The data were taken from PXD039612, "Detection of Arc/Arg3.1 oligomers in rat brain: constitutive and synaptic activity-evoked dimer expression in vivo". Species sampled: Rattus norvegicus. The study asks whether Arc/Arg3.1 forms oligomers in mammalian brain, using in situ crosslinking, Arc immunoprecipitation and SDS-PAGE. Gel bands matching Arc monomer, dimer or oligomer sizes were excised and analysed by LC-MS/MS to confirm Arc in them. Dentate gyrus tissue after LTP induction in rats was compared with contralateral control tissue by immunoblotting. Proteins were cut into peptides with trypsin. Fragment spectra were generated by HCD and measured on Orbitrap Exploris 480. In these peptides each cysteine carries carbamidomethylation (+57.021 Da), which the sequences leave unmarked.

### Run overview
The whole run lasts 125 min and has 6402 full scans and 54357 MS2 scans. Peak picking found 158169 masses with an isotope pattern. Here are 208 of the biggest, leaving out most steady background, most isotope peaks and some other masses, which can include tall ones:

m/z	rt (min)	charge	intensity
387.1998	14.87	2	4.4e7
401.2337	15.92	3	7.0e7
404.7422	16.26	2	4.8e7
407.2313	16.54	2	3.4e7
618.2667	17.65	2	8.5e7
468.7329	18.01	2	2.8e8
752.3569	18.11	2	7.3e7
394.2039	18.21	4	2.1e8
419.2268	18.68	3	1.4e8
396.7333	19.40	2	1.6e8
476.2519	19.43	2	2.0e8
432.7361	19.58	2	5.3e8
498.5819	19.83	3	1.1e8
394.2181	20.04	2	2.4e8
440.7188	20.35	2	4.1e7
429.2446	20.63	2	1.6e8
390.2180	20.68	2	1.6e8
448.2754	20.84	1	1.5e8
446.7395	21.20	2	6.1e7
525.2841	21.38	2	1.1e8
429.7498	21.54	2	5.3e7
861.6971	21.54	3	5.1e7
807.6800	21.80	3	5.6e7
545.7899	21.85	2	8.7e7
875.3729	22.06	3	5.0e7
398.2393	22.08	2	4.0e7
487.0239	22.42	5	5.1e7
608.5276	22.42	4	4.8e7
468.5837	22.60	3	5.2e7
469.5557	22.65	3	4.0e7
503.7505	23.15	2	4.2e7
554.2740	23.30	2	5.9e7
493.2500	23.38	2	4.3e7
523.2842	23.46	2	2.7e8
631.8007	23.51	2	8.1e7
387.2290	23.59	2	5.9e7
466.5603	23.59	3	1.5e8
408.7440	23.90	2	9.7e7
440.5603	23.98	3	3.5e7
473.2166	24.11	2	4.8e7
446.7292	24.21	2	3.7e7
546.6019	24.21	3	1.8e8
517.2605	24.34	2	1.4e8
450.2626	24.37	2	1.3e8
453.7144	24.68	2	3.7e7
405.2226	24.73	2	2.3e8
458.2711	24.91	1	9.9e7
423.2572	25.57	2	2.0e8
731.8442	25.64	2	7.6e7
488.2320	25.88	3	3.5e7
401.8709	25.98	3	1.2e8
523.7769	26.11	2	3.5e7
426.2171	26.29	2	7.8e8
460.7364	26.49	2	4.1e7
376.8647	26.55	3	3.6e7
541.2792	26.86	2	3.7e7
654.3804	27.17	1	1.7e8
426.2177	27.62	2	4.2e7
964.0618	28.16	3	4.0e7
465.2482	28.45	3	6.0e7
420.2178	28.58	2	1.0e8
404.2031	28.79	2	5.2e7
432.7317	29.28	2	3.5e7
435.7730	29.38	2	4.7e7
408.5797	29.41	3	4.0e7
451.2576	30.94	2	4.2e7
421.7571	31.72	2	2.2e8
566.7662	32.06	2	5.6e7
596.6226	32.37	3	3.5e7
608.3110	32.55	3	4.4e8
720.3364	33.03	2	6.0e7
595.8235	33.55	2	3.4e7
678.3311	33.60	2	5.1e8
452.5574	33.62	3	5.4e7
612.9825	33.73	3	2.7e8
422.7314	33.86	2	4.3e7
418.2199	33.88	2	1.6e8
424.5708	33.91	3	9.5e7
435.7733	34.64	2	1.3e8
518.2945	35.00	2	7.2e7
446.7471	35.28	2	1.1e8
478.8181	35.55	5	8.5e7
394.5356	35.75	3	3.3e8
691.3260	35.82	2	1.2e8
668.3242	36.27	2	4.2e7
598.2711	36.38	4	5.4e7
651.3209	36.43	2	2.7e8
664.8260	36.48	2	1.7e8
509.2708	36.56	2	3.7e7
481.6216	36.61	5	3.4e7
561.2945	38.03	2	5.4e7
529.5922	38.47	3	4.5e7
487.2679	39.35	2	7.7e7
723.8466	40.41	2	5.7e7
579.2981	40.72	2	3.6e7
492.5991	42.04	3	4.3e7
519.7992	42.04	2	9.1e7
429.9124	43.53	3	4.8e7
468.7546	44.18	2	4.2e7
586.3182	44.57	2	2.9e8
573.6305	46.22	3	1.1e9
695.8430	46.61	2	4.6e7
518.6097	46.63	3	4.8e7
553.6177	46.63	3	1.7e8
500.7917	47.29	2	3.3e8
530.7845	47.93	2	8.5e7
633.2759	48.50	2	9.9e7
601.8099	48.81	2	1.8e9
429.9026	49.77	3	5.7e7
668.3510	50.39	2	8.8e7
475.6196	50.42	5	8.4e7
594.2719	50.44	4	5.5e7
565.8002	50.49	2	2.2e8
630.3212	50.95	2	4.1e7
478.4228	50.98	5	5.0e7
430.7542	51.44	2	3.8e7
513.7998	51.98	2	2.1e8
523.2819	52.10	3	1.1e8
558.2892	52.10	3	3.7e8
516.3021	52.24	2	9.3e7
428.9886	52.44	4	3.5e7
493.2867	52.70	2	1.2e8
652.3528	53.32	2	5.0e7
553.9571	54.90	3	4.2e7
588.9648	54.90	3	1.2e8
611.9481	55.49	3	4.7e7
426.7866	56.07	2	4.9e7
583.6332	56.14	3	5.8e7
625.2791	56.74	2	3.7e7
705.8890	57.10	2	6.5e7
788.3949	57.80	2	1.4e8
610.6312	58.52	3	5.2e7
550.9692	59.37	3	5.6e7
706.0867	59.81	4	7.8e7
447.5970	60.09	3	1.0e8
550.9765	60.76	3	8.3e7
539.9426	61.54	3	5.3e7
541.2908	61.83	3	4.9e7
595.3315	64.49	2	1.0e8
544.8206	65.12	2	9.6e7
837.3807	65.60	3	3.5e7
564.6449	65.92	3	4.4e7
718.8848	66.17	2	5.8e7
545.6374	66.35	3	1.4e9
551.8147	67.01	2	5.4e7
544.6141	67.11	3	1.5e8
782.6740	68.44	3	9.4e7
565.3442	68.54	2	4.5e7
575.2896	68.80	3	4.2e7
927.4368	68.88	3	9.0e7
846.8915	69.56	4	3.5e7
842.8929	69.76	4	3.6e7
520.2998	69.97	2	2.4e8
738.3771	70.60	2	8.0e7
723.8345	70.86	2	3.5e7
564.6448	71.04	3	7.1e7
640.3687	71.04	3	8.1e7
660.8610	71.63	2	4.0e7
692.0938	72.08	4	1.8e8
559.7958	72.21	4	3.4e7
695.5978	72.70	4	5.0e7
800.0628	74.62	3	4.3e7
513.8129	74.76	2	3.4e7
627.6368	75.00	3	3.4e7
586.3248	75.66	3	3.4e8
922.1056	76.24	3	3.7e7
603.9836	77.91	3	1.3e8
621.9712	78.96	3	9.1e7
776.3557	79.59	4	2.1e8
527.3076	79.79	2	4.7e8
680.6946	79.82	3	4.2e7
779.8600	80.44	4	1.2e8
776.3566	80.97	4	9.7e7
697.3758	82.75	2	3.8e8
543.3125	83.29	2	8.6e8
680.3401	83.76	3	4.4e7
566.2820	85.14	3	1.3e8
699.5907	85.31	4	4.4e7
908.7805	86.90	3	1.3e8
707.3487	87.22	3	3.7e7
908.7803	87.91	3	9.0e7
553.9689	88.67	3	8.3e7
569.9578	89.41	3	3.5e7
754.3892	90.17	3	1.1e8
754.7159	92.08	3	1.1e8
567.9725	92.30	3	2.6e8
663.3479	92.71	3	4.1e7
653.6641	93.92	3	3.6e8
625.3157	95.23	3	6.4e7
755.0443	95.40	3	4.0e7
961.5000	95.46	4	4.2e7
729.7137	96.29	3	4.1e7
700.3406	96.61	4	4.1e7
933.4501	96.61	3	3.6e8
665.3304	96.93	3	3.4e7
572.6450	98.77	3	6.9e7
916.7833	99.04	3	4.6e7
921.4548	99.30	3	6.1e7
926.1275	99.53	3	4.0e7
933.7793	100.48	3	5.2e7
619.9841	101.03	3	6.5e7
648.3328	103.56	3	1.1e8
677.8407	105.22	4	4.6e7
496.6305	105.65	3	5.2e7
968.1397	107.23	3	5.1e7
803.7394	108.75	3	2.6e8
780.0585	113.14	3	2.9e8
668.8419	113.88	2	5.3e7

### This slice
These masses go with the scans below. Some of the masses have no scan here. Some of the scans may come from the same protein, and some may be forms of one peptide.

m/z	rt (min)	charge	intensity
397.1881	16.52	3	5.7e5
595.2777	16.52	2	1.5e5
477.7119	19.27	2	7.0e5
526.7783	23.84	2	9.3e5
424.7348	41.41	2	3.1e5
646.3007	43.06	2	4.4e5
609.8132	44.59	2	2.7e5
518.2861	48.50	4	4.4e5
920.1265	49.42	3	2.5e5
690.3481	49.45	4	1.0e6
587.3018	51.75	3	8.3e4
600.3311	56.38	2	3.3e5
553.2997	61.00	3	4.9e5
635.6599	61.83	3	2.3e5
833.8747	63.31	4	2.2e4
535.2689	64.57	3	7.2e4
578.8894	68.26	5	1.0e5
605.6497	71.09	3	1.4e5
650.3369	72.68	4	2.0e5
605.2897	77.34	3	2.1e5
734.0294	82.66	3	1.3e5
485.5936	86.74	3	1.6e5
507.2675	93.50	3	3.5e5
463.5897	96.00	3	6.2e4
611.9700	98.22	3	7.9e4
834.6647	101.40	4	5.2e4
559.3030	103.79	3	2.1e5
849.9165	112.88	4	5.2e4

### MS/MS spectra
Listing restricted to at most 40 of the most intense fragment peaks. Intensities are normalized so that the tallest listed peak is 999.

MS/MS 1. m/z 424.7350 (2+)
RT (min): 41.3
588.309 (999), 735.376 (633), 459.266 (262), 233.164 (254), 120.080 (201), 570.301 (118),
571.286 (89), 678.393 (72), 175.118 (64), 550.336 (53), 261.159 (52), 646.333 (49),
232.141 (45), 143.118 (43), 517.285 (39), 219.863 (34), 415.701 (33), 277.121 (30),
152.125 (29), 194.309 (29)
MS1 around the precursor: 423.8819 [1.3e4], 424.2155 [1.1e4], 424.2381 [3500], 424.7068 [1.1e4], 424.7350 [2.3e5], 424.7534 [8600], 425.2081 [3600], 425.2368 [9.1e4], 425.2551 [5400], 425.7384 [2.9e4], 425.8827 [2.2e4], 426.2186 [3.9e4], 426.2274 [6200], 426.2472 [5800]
Call: LFENIGR
Confidence in the match: confident, 99%
Protein: Serine/threonine-protein kinase STK11 (Stk11, D4AE59)
Peaks accounted for: 175.118 = y1 | 232.141 = y2 | 459.266 = y4 | 588.309 = y5 | 735.376 = y6 | 261.159 = b2 | 570.301 = y5-H2O | 571.286 = y5-NH3 | 233.164 = a2 | 120.080 = immonium F

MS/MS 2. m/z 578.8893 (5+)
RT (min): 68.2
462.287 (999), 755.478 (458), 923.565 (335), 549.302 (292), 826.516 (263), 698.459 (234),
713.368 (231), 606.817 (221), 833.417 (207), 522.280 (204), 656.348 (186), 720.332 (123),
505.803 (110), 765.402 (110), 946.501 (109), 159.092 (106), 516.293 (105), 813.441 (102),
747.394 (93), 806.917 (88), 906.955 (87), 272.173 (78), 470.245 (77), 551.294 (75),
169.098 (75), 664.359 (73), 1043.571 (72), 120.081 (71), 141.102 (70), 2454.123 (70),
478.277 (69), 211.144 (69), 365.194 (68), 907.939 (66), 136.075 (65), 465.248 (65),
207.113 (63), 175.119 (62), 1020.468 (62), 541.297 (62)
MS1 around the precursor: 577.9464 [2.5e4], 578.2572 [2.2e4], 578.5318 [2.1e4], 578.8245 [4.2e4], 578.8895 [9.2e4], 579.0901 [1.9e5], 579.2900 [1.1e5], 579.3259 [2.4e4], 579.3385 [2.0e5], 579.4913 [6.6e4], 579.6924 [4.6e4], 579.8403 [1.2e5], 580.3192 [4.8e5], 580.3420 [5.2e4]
Call: NIHLWTPTDGGSWNVDQRPFVGHTR
Confidence in the match: confident, 99%
Protein: Glutamate-rich WD repeat-containing protein 1 (Grwd1, Q5XI13)
Peaks accounted for: 175.119 = y1 | 207.113 = y3(2+) | 470.245 = y4 | 813.441 = y7 | 549.302 = y9(2+) | 606.817 = y10(2+) | 656.348 = y11(2+) | 713.368 = y12(2+) | 906.955 = y16(2+) | 365.194 = b3 | 478.277 = b4 | 664.359 = b5 | 765.402 = b6 | 551.294 = y5-H2O | 747.394 = b6-H2O | 120.081 = immonium F | 159.092 = immonium W
Further peaks fit a co-eluting peptide: FSPAGPILSIR/2 at m/z 579.34, with 698.459 = y6 | 755.478 = y7 | 826.516 = y8 | 923.565 = y9

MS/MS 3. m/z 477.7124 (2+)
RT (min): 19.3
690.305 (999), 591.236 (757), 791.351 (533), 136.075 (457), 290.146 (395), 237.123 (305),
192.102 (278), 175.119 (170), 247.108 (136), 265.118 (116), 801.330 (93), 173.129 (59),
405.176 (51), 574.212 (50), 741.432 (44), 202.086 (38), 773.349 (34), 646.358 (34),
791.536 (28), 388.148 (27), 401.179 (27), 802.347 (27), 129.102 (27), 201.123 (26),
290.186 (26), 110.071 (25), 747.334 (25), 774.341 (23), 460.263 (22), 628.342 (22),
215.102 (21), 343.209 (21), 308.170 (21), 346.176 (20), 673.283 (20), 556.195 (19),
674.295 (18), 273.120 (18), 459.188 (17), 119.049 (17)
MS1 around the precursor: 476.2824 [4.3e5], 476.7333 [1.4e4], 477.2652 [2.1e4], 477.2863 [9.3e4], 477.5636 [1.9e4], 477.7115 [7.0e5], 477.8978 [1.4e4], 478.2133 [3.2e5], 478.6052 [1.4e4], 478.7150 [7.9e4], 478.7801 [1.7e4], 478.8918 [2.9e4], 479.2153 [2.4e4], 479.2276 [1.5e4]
Call: YTVDADDR
Confidence in the match: confident, 99%
Protein: Basigin (Bsg, P26453)
Peaks accounted for: 175.119 = y1 | 290.146 = y2 | 405.176 = y3 | 591.236 = y5 | 690.305 = y6 | 791.351 = y7 | 265.118 = b2 | 273.120 = y2-NH3 | 388.148 = y3-NH3 | 459.188 = y4-NH3 | 574.212 = y5-NH3 | 673.283 = y6-NH3 | 773.349 = y7-H2O | 247.108 = b2-H2O | 346.176 = b3-H2O | 237.123 = a2 | 173.129 = int. TV-CO | 201.123 = int. TV | 215.102 = int. VD | 136.075 = immonium Y

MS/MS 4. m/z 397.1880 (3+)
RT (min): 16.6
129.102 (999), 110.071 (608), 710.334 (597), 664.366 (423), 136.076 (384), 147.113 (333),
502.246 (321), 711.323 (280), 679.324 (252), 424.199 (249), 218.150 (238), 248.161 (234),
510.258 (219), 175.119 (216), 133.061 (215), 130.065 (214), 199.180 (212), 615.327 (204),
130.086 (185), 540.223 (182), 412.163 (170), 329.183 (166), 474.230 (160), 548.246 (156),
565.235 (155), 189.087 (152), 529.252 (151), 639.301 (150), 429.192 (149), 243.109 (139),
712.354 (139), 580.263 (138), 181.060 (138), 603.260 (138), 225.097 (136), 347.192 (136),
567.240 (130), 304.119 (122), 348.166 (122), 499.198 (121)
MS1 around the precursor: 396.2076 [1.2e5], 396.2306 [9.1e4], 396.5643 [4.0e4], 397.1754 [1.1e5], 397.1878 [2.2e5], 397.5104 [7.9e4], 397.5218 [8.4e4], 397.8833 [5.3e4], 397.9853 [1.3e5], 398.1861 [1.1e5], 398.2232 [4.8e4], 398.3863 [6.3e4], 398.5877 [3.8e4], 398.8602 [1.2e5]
Call: DQVHAEYEAK
Confidence in the match: confident, 99%
Protein: Sorting nexin-30 (Snx30, A0A0G2JUF2)
Peaks accounted for: 147.113 = y1 | 218.150 = y2 | 347.192 = y3 | 510.258 = y4 | 639.301 = y5 | 710.334 = y6 | 424.199 = y7(2+) | 129.102 = y1-H2O | 130.086 = y1-NH3 | 329.183 = y3-H2O | 529.252 = y9-NH3(2+) | 110.071 = immonium H | 136.076 = immonium Y

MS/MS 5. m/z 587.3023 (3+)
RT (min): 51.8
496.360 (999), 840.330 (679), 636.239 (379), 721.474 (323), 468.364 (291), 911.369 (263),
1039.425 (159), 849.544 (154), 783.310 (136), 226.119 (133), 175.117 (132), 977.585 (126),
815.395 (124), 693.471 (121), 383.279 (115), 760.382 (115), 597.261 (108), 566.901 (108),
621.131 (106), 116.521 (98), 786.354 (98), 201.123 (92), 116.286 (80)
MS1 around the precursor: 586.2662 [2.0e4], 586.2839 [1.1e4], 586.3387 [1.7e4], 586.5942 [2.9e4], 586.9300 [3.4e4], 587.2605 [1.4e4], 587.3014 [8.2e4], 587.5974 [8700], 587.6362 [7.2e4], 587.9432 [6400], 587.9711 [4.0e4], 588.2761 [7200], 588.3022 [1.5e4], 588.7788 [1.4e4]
Call: RLLLPQQAGFGECDR
Confidence in the match: confident, 99%
Protein: Endonuclease domain containing 1 (Endod1, D3ZIP8)
Peaks accounted for: 175.117 = y1 | 636.239 = y5 | 783.310 = y6 | 840.330 = y7 | 911.369 = y8 | 1039.425 = y9 | 383.279 = b3 | 496.360 = b4 | 721.474 = b6 | 977.585 = b9 | 468.364 = a4 | 693.471 = a6 | 226.119 = int. PQ

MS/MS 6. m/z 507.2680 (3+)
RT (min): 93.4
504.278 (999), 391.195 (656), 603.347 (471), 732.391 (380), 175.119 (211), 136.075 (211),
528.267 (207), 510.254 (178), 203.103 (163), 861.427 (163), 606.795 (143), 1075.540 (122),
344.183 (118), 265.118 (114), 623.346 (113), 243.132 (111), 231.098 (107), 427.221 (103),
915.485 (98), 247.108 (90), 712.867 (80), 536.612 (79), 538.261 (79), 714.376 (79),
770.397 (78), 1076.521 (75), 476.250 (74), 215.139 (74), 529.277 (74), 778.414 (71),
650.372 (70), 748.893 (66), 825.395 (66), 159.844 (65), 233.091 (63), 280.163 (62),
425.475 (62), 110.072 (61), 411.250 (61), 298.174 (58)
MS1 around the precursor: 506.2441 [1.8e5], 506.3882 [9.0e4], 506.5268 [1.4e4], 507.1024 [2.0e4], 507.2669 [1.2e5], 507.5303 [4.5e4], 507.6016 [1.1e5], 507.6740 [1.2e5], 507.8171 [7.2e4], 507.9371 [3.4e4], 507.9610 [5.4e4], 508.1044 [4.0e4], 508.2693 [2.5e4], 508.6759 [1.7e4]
Call: TELTTLEEVLSER
Confidence in the match: confident, 99%
Protein: Protein tweety homolog 1 (Ttyh1, P0C5X8)
Peaks accounted for: 175.119 = y1 | 391.195 = y3 | 504.278 = y4 | 603.347 = y5 | 732.391 = y6 | 861.427 = y7 | 231.098 = b2 | 344.183 = b3 | 714.376 = y6-H2O | 529.277 = y9-H2O(2+) | 427.221 = b4-H2O | 528.267 = b5-H2O | 770.397 = b7-H2O | 203.103 = a2 | 215.139 = int. LT

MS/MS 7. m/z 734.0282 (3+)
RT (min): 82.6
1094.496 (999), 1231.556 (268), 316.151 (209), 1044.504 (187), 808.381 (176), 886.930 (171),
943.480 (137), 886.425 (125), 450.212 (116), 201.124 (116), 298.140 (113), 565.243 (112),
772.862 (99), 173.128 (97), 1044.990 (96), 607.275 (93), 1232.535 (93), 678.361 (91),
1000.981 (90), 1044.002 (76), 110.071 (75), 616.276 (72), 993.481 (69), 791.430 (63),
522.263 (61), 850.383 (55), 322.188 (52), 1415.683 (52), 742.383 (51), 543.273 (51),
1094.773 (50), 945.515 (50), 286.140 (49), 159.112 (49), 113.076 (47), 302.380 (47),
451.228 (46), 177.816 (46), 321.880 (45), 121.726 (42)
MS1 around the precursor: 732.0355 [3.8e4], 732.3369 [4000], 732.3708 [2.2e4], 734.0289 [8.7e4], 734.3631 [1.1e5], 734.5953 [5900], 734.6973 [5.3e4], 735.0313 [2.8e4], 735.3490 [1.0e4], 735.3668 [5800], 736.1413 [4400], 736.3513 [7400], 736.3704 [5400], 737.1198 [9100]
Call: ISDLGVAEALHPFAVDDTCR(+14.02)
Confidence in the match: leaning, 65%
Other candidates: ISDLGVAEALHPFAVDD(+14.02)TCR [doubtful, 20%]
Positional isomers that this scan does not fully resolve.
Protein: Serine/threonine-protein kinase STK11 (Stk11, D4AE59)
Peaks accounted for, taking the likeliest candidate: 450.212 = y3 | 565.243 = y4 | 850.383 = y7 | 1094.496 = y9 | 1231.556 = y10 | 616.276 = y10(2+) | 1415.683 = y12 | 772.862 = y13(2+) | 808.381 = y14(2+) | 886.425 = y16(2+) | 1044.002 = y19(2+) | 201.124 = b2 | 316.151 = b3 | 607.275 = y10-H2O(2+) | 298.140 = b3-H2O | 173.128 = a2 | 286.140 = int. DLG | 322.188 = int. ALH | 451.228 = int. EALH | 110.071 = immonium H | 886.930 = y16(2+) iso1 | 1044.504 = y19(2+) iso1

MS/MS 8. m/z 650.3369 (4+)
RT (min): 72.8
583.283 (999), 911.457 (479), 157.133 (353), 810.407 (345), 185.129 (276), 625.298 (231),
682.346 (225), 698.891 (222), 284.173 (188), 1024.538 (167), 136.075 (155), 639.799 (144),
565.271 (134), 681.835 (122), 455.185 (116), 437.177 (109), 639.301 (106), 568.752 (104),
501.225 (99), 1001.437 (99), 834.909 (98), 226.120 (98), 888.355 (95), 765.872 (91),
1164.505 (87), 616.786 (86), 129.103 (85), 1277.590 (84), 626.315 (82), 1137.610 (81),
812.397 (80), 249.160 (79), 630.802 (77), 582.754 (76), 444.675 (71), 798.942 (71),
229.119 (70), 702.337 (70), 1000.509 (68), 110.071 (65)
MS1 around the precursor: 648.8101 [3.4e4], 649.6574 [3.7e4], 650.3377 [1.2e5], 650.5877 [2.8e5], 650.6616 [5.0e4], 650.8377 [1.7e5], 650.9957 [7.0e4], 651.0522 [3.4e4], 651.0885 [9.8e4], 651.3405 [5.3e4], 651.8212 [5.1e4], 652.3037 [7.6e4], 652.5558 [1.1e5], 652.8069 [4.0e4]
Call: ALIPQCSDGKDLYLLTGAVPSDHK
Confidence in the match: fairly confident, 90%
Protein: Endonuclease domain containing 1 (Endod1, D3ZIP8)
Peaks accounted for: 284.173 = y2 | 583.283 = y5 | 682.346 = y6 | 810.407 = y8 | 911.457 = y9 | 1024.538 = y10 | 1137.610 = y11 | 185.129 = b2 | 129.103 = y1-H2O | 565.271 = y5-H2O | 157.133 = a2 | 226.120 = int. PQ | 229.119 = int. DL | 437.177 = int. PSDH | 110.071 = immonium H | 136.075 = immonium Y

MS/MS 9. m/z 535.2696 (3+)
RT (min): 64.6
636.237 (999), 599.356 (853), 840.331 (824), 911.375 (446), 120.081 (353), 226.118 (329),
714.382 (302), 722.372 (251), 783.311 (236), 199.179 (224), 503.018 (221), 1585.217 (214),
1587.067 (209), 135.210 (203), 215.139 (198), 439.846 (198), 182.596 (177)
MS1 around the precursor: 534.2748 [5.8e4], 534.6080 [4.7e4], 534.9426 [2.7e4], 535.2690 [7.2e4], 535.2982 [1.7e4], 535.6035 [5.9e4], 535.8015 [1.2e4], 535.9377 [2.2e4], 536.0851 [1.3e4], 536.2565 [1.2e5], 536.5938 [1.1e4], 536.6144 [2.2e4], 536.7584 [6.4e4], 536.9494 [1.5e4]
Relative to scan 5, this peptide measures about 156.10 Da lighter. The peaks in common include that scan's y5, y6, y7 and y8.
Call: LLLPQQAGFGECDR
Confidence in the match: fairly confident, 90%
Protein: Endonuclease domain containing 1 (Endod1, D3ZIP8)
Peaks accounted for: 636.237 = y5 | 783.311 = y6 | 840.331 = y7 | 911.375 = y8 | 199.179 = a2 | 226.118 = int. PQ | 120.081 = immonium F

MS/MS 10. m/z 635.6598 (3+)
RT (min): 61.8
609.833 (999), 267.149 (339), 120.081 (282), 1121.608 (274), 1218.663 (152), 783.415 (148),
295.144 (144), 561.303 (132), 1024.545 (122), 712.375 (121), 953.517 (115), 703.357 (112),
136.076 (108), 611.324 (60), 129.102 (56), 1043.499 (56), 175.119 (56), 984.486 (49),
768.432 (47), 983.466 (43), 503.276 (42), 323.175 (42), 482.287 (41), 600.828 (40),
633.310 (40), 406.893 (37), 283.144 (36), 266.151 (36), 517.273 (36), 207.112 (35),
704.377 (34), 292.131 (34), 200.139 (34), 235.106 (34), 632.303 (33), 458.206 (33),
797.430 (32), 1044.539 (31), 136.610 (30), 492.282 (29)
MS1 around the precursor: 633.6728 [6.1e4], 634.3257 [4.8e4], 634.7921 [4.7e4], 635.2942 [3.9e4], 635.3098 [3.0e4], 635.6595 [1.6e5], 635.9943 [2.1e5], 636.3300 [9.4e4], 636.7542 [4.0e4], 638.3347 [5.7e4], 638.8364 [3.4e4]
Call: FFYAGTPPAGLATEAHVR
Confidence in the match: confident, 99%
Protein: Endonuclease domain containing 1 (Endod1, D3ZIP8)
Peaks accounted for: 175.119 = y1 | 482.287 = y4 | 611.324 = y5 | 712.375 = y6 | 783.415 = y7 | 953.517 = y9 | 1024.545 = y10 | 1121.608 = y11 | 561.303 = y11(2+) | 1218.663 = y12 | 609.833 = y12(2+) | 295.144 = b2 | 458.206 = b3 | 600.828 = y12-H2O(2+) | 267.149 = a2 | 207.112 = int. YA-CO | 235.106 = int. YA | 266.151 = int. PPA | 292.131 = int. YAG | 120.081 = immonium F | 136.076 = immonium Y

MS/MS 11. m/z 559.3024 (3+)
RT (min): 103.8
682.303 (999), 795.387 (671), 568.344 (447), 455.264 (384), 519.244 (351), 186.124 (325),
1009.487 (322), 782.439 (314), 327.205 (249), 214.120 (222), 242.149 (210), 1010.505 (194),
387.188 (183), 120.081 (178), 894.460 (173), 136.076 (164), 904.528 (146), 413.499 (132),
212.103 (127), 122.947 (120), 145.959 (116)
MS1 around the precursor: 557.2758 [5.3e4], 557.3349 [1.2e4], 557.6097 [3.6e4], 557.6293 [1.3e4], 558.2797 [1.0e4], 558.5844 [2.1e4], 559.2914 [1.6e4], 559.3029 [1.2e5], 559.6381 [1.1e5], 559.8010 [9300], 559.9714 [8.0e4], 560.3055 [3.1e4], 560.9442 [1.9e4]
Call: NVIQLVDVLYNEEK
Confidence in the match: confident, 99%
Protein: Serine/threonine-protein kinase STK11 (Stk11, D4AE59)
Peaks accounted for: 519.244 = y4 | 682.303 = y5 | 795.387 = y6 | 894.460 = y7 | 1009.487 = y8 | 214.120 = b2 | 327.205 = b3 | 455.264 = b4 | 568.344 = b5 | 782.439 = b7 | 387.188 = y3-H2O | 186.124 = a2 | 242.149 = int. IQ | 136.076 = immonium Y

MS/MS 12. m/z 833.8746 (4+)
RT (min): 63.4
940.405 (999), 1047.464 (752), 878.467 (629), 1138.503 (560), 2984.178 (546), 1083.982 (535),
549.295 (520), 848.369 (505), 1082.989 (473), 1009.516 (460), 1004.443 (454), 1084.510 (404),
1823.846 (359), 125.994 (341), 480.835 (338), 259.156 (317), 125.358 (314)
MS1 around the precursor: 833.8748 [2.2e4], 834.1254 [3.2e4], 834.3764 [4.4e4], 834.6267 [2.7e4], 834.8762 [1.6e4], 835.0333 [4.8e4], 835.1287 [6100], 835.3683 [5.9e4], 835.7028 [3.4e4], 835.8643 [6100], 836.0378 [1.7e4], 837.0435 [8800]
Call: QLEYYQSQQASGFSHDTSEHMLTDISSSR
Confidence in the match: tentative, 60%
Protein: Protein ZNF365 (Znf365, Q5PQS2), if the peptide is right
Peaks accounted for: 549.295 = y5 | 878.467 = y8 | 1009.516 = y9 | 1047.464 = y19(2+) | 1082.989 = y20(2+) | 1138.503 = y21-NH3(2+)

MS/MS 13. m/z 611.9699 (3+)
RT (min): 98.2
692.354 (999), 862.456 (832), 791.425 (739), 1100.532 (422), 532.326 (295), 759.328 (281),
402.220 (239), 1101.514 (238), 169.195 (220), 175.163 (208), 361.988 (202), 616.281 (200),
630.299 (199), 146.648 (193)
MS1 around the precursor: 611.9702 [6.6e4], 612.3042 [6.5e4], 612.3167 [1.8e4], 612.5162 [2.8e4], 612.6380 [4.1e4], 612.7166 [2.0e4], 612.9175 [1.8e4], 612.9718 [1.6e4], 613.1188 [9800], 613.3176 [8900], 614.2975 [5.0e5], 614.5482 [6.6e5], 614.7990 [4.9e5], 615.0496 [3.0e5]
Call: WQDSLENVAVCLPFR
Confidence in the match: fairly confident, 90%
Protein: Protein ZNF365 (Znf365, Q5PQS2)
Peaks accounted for: 532.326 = y4 | 692.354 = y5 | 791.425 = y6 | 862.456 = y7 | 630.299 = b5 | 759.328 = b6 | 402.220 = y3-NH3

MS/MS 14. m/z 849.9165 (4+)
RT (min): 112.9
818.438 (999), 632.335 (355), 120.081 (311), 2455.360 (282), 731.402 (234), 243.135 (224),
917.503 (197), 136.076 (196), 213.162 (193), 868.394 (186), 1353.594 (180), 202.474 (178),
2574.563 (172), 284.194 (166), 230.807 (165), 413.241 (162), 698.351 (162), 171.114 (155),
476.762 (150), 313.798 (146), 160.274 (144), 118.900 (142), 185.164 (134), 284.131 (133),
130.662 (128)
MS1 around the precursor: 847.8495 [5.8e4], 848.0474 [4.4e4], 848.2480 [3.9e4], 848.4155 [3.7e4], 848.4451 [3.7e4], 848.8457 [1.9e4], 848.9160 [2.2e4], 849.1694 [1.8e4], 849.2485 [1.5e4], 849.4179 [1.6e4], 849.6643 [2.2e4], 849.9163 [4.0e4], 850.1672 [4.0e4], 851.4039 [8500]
Call: GLLEPQIDDPDSNLEEVIDEADAVSVNNLGSK as its M+1 isotope
Confidence in the match: tentative, 60%
Protein: Endonuclease domain containing 1 (Endod1, D3ZIP8), if the peptide is right
Peaks accounted for: 632.335 = y6 | 731.402 = y7 | 818.438 = y8 | 917.503 = y9 | 171.114 = b2 | 284.194 = b3 | 413.241 = b4 | 243.135 = int. LE

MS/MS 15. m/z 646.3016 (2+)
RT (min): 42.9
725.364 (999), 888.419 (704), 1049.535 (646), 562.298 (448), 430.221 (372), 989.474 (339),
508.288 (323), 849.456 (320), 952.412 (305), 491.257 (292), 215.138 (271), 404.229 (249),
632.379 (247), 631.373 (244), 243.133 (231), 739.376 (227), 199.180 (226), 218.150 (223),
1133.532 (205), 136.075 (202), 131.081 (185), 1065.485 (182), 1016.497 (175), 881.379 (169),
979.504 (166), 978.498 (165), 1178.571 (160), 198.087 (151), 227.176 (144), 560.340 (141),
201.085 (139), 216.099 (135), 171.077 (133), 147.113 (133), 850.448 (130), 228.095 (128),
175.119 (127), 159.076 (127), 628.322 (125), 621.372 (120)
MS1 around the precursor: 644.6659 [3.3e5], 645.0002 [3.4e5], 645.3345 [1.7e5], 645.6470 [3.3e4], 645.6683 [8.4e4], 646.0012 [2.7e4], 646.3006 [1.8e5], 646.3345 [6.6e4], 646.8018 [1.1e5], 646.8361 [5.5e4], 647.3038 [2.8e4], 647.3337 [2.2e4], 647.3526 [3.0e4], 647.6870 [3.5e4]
Call: ASGSTYYASWAK
Confidence in the match: confident, 99%
Peaks accounted for: 147.113 = y1 | 218.150 = y2 | 404.229 = y3 | 491.257 = y4 | 562.298 = y5 | 725.364 = y6 | 888.419 = y7 | 989.474 = y8 | 1133.532 = y10 | 159.076 = b2 | 216.099 = b3 | 198.087 = b3-H2O | 131.081 = a2 | 136.075 = immonium Y

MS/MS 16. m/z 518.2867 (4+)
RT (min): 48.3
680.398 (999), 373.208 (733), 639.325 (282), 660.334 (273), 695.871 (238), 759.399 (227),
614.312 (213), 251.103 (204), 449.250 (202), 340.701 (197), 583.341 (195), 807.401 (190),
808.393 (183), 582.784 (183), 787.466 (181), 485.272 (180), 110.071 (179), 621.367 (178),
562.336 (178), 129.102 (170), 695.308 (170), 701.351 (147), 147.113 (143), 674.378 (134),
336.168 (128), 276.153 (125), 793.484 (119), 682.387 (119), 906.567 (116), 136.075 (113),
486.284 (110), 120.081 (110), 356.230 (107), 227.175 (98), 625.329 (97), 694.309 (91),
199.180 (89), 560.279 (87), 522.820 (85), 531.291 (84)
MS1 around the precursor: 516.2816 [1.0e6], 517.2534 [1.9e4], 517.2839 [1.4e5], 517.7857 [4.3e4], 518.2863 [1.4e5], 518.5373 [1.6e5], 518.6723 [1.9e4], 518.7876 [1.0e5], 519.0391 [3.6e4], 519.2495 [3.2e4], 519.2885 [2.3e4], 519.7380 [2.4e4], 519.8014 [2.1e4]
Call: NKLEESQPTHLIPPLPEK
Confidence in the match: confident, 99%
Protein: Sorting nexin-30 (Snx30, A0A0G2JUF2)
Peaks accounted for: 147.113 = y1 | 276.153 = y2 | 373.208 = y3 | 486.284 = y4 | 583.341 = y5 | 680.398 = y6 | 340.701 = y6(2+) | 793.484 = y7 | 906.567 = y8 | 621.367 = y11(2+) | 356.230 = b3 | 485.272 = b4 | 614.312 = b5 | 701.351 = b6 | 582.784 = b10(2+) | 639.325 = b11(2+) | 695.871 = b12(2+) | 129.102 = y1-H2O | 199.180 = int. LI-CO | 227.175 = int. LI | 336.168 = int. PTH | 449.250 = int. PTHL | 562.336 = int. PTHLI | 110.071 = immonium H

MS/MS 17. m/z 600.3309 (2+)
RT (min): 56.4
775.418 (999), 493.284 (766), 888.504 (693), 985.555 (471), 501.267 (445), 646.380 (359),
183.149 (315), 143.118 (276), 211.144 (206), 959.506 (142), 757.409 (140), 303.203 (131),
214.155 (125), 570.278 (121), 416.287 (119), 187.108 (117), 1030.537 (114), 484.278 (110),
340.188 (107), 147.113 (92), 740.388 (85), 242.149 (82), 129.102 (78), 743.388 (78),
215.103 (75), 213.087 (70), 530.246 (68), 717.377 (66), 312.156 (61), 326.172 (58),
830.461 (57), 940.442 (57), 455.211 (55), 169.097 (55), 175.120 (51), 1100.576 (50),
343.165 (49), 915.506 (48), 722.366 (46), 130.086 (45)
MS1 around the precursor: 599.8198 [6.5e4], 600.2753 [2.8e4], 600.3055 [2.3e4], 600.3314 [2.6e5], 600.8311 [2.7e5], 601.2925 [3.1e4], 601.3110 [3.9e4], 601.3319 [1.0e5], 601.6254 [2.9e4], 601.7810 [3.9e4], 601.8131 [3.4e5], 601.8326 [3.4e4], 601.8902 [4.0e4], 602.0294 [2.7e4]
Call: VDPLETEIGVK
Confidence in the match: confident, 99%
Protein: Ubiquitin-protein ligase E3A (Ube3a, A0ABK0L068)
Peaks accounted for: 147.113 = y1 | 303.203 = y3 | 416.287 = y4 | 646.380 = y6 | 775.418 = y7 | 888.504 = y8 | 985.555 = y9 | 493.284 = y9(2+) | 1100.576 = y10 | 215.103 = b2 | 312.156 = b3 | 129.102 = y1-H2O | 130.086 = y1-NH3 | 757.409 = y7-H2O | 484.278 = y9-H2O(2+) | 187.108 = a2 | 183.149 = int. PL-CO | 211.144 = int. PL | 213.087 = int. DP | 326.172 = int. DPL | 340.188 = int. PLE | 455.211 = int. DPLE | 570.278 = int. PLETE

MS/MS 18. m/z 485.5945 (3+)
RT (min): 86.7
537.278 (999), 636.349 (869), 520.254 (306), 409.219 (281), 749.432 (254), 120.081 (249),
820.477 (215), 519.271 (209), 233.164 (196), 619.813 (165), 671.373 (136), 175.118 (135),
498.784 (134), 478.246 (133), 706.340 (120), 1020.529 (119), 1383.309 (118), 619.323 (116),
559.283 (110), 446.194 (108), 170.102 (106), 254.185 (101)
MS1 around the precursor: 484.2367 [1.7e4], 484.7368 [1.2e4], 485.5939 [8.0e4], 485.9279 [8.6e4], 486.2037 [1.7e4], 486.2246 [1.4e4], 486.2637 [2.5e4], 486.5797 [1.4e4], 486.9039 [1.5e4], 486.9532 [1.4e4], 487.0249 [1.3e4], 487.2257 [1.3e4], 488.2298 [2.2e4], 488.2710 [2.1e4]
Call: IFSSAEALVQSFR
Confidence in the match: confident, 99%
Protein: Ubiquitin-protein ligase E3A (Ube3a, A0ABK0L068)
Peaks accounted for: 175.118 = y1 | 409.219 = y3 | 537.278 = y4 | 636.349 = y5 | 749.432 = y6 | 820.477 = y7 | 706.340 = b7 | 519.271 = y4-H2O | 520.254 = y4-NH3 | 619.323 = y5-NH3 | 233.164 = a2 | 120.081 = immonium F

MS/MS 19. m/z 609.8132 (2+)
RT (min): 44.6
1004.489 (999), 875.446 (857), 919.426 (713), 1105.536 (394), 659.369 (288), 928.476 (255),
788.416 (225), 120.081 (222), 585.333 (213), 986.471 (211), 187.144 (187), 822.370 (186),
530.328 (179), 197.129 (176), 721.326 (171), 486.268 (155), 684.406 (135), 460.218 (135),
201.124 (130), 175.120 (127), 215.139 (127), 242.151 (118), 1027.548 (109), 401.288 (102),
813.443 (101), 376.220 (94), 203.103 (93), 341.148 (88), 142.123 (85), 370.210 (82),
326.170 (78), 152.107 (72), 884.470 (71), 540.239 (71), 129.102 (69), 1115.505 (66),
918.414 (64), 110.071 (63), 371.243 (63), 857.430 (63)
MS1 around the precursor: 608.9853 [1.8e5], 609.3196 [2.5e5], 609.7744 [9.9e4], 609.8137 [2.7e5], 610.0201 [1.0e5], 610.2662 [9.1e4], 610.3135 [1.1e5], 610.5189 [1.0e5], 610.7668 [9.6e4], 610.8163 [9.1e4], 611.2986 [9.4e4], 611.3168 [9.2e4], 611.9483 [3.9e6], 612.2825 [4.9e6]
Call: LTESEEELLR
Confidence in the match: confident, 99%
Protein: Protein ZNF365 (Znf365, Q5PQS2)
Peaks accounted for: 175.120 = y1 | 401.288 = y3 | 530.328 = y4 | 659.369 = y5 | 788.416 = y6 | 875.446 = y7 | 1004.489 = y8 | 1105.536 = y9 | 215.139 = b2 | 857.430 = y7-H2O | 986.471 = y8-H2O | 197.129 = b2-H2O | 326.170 = b3-H2O | 187.144 = a2

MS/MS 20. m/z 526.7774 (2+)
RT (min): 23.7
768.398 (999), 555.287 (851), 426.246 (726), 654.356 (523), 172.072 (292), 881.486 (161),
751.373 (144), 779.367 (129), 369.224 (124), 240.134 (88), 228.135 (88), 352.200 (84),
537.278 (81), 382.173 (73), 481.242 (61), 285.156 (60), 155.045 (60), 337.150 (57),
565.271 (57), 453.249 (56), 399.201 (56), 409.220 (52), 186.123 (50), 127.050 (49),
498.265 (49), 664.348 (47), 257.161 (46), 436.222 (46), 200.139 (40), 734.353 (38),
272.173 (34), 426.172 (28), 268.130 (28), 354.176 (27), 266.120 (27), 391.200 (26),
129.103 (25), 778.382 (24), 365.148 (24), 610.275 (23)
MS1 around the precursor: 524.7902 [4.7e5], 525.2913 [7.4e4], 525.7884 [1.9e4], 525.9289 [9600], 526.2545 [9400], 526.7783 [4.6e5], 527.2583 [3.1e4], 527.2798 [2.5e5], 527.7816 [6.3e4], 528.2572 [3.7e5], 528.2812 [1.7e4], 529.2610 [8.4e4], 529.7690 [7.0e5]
Call: GNINVEGPPR
Confidence in the match: confident, 99%
Protein: Basigin (Bsg, P26453)
Peaks accounted for: 272.173 = y2 | 369.224 = y3 | 426.246 = y4 | 555.287 = y5 | 654.356 = y6 | 768.398 = y7 | 881.486 = y8 | 172.072 = b2 | 285.156 = b3 | 399.201 = b4 | 498.265 = b5 | 352.200 = y3-NH3 | 409.220 = y4-NH3 | 537.278 = y5-H2O | 751.373 = y7-NH3 | 155.045 = b2-NH3 | 268.130 = b3-NH3 | 382.173 = b4-NH3 | 481.242 = b5-NH3 | 610.275 = b6-NH3 | 257.161 = a3 | 200.139 = int. NI-CO | 228.135 = int. NI

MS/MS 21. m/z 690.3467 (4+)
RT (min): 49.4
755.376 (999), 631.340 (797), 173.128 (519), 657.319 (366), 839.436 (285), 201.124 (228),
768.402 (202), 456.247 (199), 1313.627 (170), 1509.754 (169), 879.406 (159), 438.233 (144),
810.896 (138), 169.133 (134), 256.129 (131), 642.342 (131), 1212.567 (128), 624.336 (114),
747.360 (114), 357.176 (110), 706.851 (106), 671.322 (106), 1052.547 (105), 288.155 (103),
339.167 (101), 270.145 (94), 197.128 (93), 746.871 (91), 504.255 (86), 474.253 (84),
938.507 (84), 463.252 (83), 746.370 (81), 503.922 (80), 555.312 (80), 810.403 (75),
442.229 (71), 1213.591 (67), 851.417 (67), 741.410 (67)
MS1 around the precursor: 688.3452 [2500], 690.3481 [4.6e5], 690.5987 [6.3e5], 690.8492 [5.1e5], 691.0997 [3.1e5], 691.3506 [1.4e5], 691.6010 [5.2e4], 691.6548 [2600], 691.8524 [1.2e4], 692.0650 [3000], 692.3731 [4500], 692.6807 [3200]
Call: SLSSVVSVTSSSQPVTCNVAHPATNTK
Confidence in the match: confident, 99%
Peaks accounted for: 463.252 = y4 | 631.340 = y6 | 768.402 = y7 | 839.436 = y8 | 938.507 = y9 | 1052.547 = y10 | 1212.567 = y11 | 1313.627 = y12 | 657.319 = y12(2+) | 706.851 = y13(2+) | 1509.754 = y14 | 755.376 = y14(2+) | 503.922 = y14(3+) | 201.124 = b2 | 288.155 = b3 | 474.253 = b5 | 746.370 = y14-H2O(2+) | 746.871 = y14-NH3(2+) | 810.403 = y15-H2O(2+) | 810.896 = y15-NH3(2+) | 270.145 = b3-H2O | 357.176 = b4-H2O | 456.247 = b5-H2O | 555.312 = b6-H2O | 642.342 = b7-H2O | 741.410 = b8-H2O | 173.128 = a2 | 169.133 = int. PV-CO | 197.128 = int. PV | 671.322 = int. PVTCNV | 504.255 = y14(3+) iso1

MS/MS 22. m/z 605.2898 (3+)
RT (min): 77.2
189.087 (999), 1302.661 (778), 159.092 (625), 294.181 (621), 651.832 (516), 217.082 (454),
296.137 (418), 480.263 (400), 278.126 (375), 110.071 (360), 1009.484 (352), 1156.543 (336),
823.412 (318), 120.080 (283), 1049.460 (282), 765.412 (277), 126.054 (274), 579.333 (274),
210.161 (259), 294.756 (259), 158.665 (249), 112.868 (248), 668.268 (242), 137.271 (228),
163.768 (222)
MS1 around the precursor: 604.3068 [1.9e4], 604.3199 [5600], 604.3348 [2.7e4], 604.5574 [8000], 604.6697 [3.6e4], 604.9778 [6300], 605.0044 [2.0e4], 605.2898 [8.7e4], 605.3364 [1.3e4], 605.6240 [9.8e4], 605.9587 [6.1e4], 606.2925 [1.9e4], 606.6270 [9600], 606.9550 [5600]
Call: SEASHPPVDEWVWFK
Confidence in the match: confident, 99%
Protein: Basigin (Bsg, P26453)
Peaks accounted for: 294.181 = y2 | 480.263 = y3 | 579.333 = y4 | 765.412 = y5 | 1009.484 = y7 | 1302.661 = y10 | 651.832 = y10(2+) | 217.082 = b2 | 1049.460 = b10 | 189.087 = a2 | 278.126 = int. ASH-H2O | 296.137 = int. ASH | 110.071 = immonium H | 120.080 = immonium F | 159.092 = immonium W

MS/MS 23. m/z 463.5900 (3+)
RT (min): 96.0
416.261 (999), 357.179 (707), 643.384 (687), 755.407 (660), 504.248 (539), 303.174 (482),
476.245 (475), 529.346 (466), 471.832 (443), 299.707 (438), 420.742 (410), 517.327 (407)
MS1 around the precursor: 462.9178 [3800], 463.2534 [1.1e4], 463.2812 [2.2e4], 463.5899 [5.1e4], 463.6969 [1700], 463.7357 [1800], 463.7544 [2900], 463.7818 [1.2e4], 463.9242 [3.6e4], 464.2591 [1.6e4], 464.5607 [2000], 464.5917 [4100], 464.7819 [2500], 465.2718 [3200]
Call: LQDFIENLLQR
Confidence in the match: confident, 99%
Protein: Protein ZNF365 (Znf365, Q5PQS2)
Peaks accounted for: 303.174 = y2 | 416.261 = y3 | 529.346 = y4 | 643.384 = y5 | 357.179 = b3 | 504.248 = b4 | 755.407 = y6-NH3

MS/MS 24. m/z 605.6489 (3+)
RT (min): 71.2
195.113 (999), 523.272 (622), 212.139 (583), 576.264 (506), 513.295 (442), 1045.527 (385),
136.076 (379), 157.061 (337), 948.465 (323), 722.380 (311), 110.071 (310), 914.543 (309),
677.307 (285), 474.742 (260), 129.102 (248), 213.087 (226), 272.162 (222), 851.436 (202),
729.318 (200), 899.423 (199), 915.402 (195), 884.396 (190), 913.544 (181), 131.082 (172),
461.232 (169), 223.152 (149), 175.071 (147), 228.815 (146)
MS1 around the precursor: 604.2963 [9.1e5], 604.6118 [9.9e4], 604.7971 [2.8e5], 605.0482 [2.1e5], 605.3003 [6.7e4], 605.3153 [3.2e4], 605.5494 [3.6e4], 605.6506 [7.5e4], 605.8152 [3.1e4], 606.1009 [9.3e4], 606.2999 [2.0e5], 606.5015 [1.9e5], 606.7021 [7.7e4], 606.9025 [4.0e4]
Call: SALLSPEAPPEGGGSFLGK as its M+1 isotope
Confidence in the match: fairly confident, 90%
Protein: Endonuclease domain containing 1 (Endod1, D3ZIP8)
Peaks accounted for: 722.380 = y8 | 851.436 = y9 | 948.465 = y10 | 474.742 = y10(2+) | 1045.527 = y11 | 523.272 = y11(2+) | 272.162 = b3 | 129.102 = y1-H2O | 131.082 = a2

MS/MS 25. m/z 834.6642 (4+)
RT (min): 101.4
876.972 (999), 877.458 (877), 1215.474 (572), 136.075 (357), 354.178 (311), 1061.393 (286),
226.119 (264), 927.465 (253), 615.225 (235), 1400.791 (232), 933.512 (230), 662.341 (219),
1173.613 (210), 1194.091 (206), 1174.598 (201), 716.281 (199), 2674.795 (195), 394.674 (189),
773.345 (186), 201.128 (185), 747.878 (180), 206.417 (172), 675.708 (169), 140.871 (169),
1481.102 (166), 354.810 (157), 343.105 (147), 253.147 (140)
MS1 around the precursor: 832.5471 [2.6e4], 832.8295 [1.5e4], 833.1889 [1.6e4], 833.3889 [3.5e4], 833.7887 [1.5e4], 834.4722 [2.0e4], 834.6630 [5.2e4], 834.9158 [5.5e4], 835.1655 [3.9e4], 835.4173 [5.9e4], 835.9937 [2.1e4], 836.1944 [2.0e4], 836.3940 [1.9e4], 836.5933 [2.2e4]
Call: DPESGETETDPGLAALPQQLLFVHQGETDLK
Confidence in the match: fairly confident, 90%
Protein: Glutamate-rich WD repeat-containing protein 1 (Grwd1, Q5XI13)
Peaks accounted for: 662.341 = y6 | 927.465 = y8 | 1173.613 = y10 | 876.972 = y15(2+) | 933.512 = y16(2+) | 615.225 = b6 | 716.281 = b7 | 1061.393 = b10 | 1215.474 = b12 | 226.119 = int. PQ | 354.178 = int. PQQ

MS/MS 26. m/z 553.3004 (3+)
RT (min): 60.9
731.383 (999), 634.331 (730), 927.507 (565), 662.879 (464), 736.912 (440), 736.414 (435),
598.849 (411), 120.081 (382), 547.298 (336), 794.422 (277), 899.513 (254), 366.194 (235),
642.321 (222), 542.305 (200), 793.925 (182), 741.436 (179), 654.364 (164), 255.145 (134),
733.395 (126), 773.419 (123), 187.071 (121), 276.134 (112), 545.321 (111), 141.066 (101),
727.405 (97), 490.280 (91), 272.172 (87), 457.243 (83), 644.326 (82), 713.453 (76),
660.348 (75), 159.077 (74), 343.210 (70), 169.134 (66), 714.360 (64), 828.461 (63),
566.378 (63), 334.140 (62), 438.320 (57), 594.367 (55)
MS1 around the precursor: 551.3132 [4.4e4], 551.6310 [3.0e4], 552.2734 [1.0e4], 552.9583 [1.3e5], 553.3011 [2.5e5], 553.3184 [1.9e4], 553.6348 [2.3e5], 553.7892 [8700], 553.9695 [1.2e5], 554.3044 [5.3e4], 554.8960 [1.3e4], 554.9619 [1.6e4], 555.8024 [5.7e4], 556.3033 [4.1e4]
Call: ADFQLRPVPSGFAPR
Confidence in the match: confident, 99%
Protein: Protein tweety homolog 1 (Ttyh1, P0C5X8)
Peaks accounted for: 272.172 = y2 | 343.210 = y3 | 490.280 = y4 | 547.298 = y5 | 634.331 = y6 | 542.305 = y10(2+) | 598.849 = y11(2+) | 662.879 = y12(2+) | 736.414 = y13(2+) | 793.925 = y14(2+) | 187.071 = b2 | 334.140 = b3 | 731.383 = b6 | 366.194 = b6(2+) | 927.507 = b8 | 255.145 = y2-NH3 | 654.364 = y12-NH3(2+) | 727.405 = y13-H2O(2+) | 714.360 = b6-NH3 | 159.077 = a2 | 899.513 = a8 | 276.134 = int. FQ | 545.321 = int. FQLR | 120.081 = immonium F | 736.912 = y13(2+) iso1 | 794.422 = y14(2+) iso1

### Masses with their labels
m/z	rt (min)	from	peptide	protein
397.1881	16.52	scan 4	DQVHAEYEAK	Snx30
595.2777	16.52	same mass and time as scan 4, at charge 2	DQVHAEYEAK	Snx30
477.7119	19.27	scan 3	YTVDADDR	Bsg
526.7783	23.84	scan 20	GNINVEGPPR	Bsg
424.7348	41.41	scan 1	LFENIGR	Stk11
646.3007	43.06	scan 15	ASGSTYYASWAK	-
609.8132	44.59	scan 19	LTESEEELLR	Znf365
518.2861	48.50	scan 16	NKLEESQPTHLIPPLPEK	Snx30
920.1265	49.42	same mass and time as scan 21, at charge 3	SLSSVVSVTSSSQPVTCNVAHPATNTK	-
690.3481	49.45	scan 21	SLSSVVSVTSSSQPVTCNVAHPATNTK	-
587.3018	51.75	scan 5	RLLLPQQAGFGECDR	Endod1
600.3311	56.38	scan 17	VDPLETEIGVK	Ube3a
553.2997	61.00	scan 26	ADFQLRPVPSGFAPR	Ttyh1
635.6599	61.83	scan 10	FFYAGTPPAGLATEAHVR	Endod1
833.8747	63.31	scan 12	QLEYYQSQQASGFSHDTSEHMLTDISSSR (uncertain)	Znf365, if the peptide is right
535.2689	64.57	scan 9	LLLPQQAGFGECDR	Endod1
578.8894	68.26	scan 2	NIHLWTPTDGGSWNVDQRPFVGHTR	Grwd1
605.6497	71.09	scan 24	SALLSPEAPPEGGGSFLGK as its M+1 isotope	Endod1
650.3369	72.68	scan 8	ALIPQCSDGKDLYLLTGAVPSDHK	Endod1
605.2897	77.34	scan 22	SEASHPPVDEWVWFK	Bsg
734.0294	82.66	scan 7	ISDLGVAEALHPFAVDDTCR(+14.02) (site uncertain)	Stk11
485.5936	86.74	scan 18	IFSSAEALVQSFR	Ube3a
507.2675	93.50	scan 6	TELTTLEEVLSER	Ttyh1
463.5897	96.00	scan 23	LQDFIENLLQR	Znf365
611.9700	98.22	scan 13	WQDSLENVAVCLPFR	Znf365
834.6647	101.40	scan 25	DPESGETETDPGLAALPQQLLFVHQGETDLK	Grwd1
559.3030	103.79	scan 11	NVIQLVDVLYNEEK	Stk11
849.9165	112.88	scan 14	GLLEPQIDDPDSNLEEVIDEADAVSVNNLGSK as its M+1 isotope (uncertain)	Endod1, if the peptide is right

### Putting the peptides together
- Scans 1, 7 and 11: 3 peptides of Serine/threonine-protein kinase STK11 (Stk11, D4AE59). These scans cover residues 109-122, 192-211 and 263-269 of its 436 residues.
- Scans 2 and 25: 2 peptides of Glutamate-rich WD repeat-containing protein 1 (Grwd1, Q5XI13). These scans cover residues 237-261 and 387-417 of its 445 residues.
- Scans 3, 20 and 22: 3 peptides of Basigin (Bsg, P26453). These scans cover residues 190-197, 213-222 and 244-258 of its 388 residues.
- Scans 4 and 16: 2 peptides of Sorting nexin-30 (Snx30, A0A0G2JUF2). These scans cover residues 141-158 and 345-354 of its 470 residues.
- Scans 5, 8, 9, 10 and 24: 5 peptides of Endonuclease domain containing 1 (Endod1, D3ZIP8). These scans cover residues 22-54, 184-207 and 312-330 of its 500 residues. Scan 14 may belong here too.
- Scans 6 and 26: 2 peptides of Protein tweety homolog 1 (Ttyh1, P0C5X8). These scans cover residues 22-36 and 153-165 of its 450 residues.
- Scans 13, 19 and 23: 3 peptides of Protein ZNF365 (Znf365, Q5PQS2). These scans cover residues 13-27, 237-246 and 272-282 of its 408 residues. Scan 12 may belong here too.
- Scans 17 and 18: 2 peptides of Ubiquitin-protein ligase E3A (Ube3a, A0ABK0L068). These scans cover residues 149-161 and 418-428 of its 868 residues.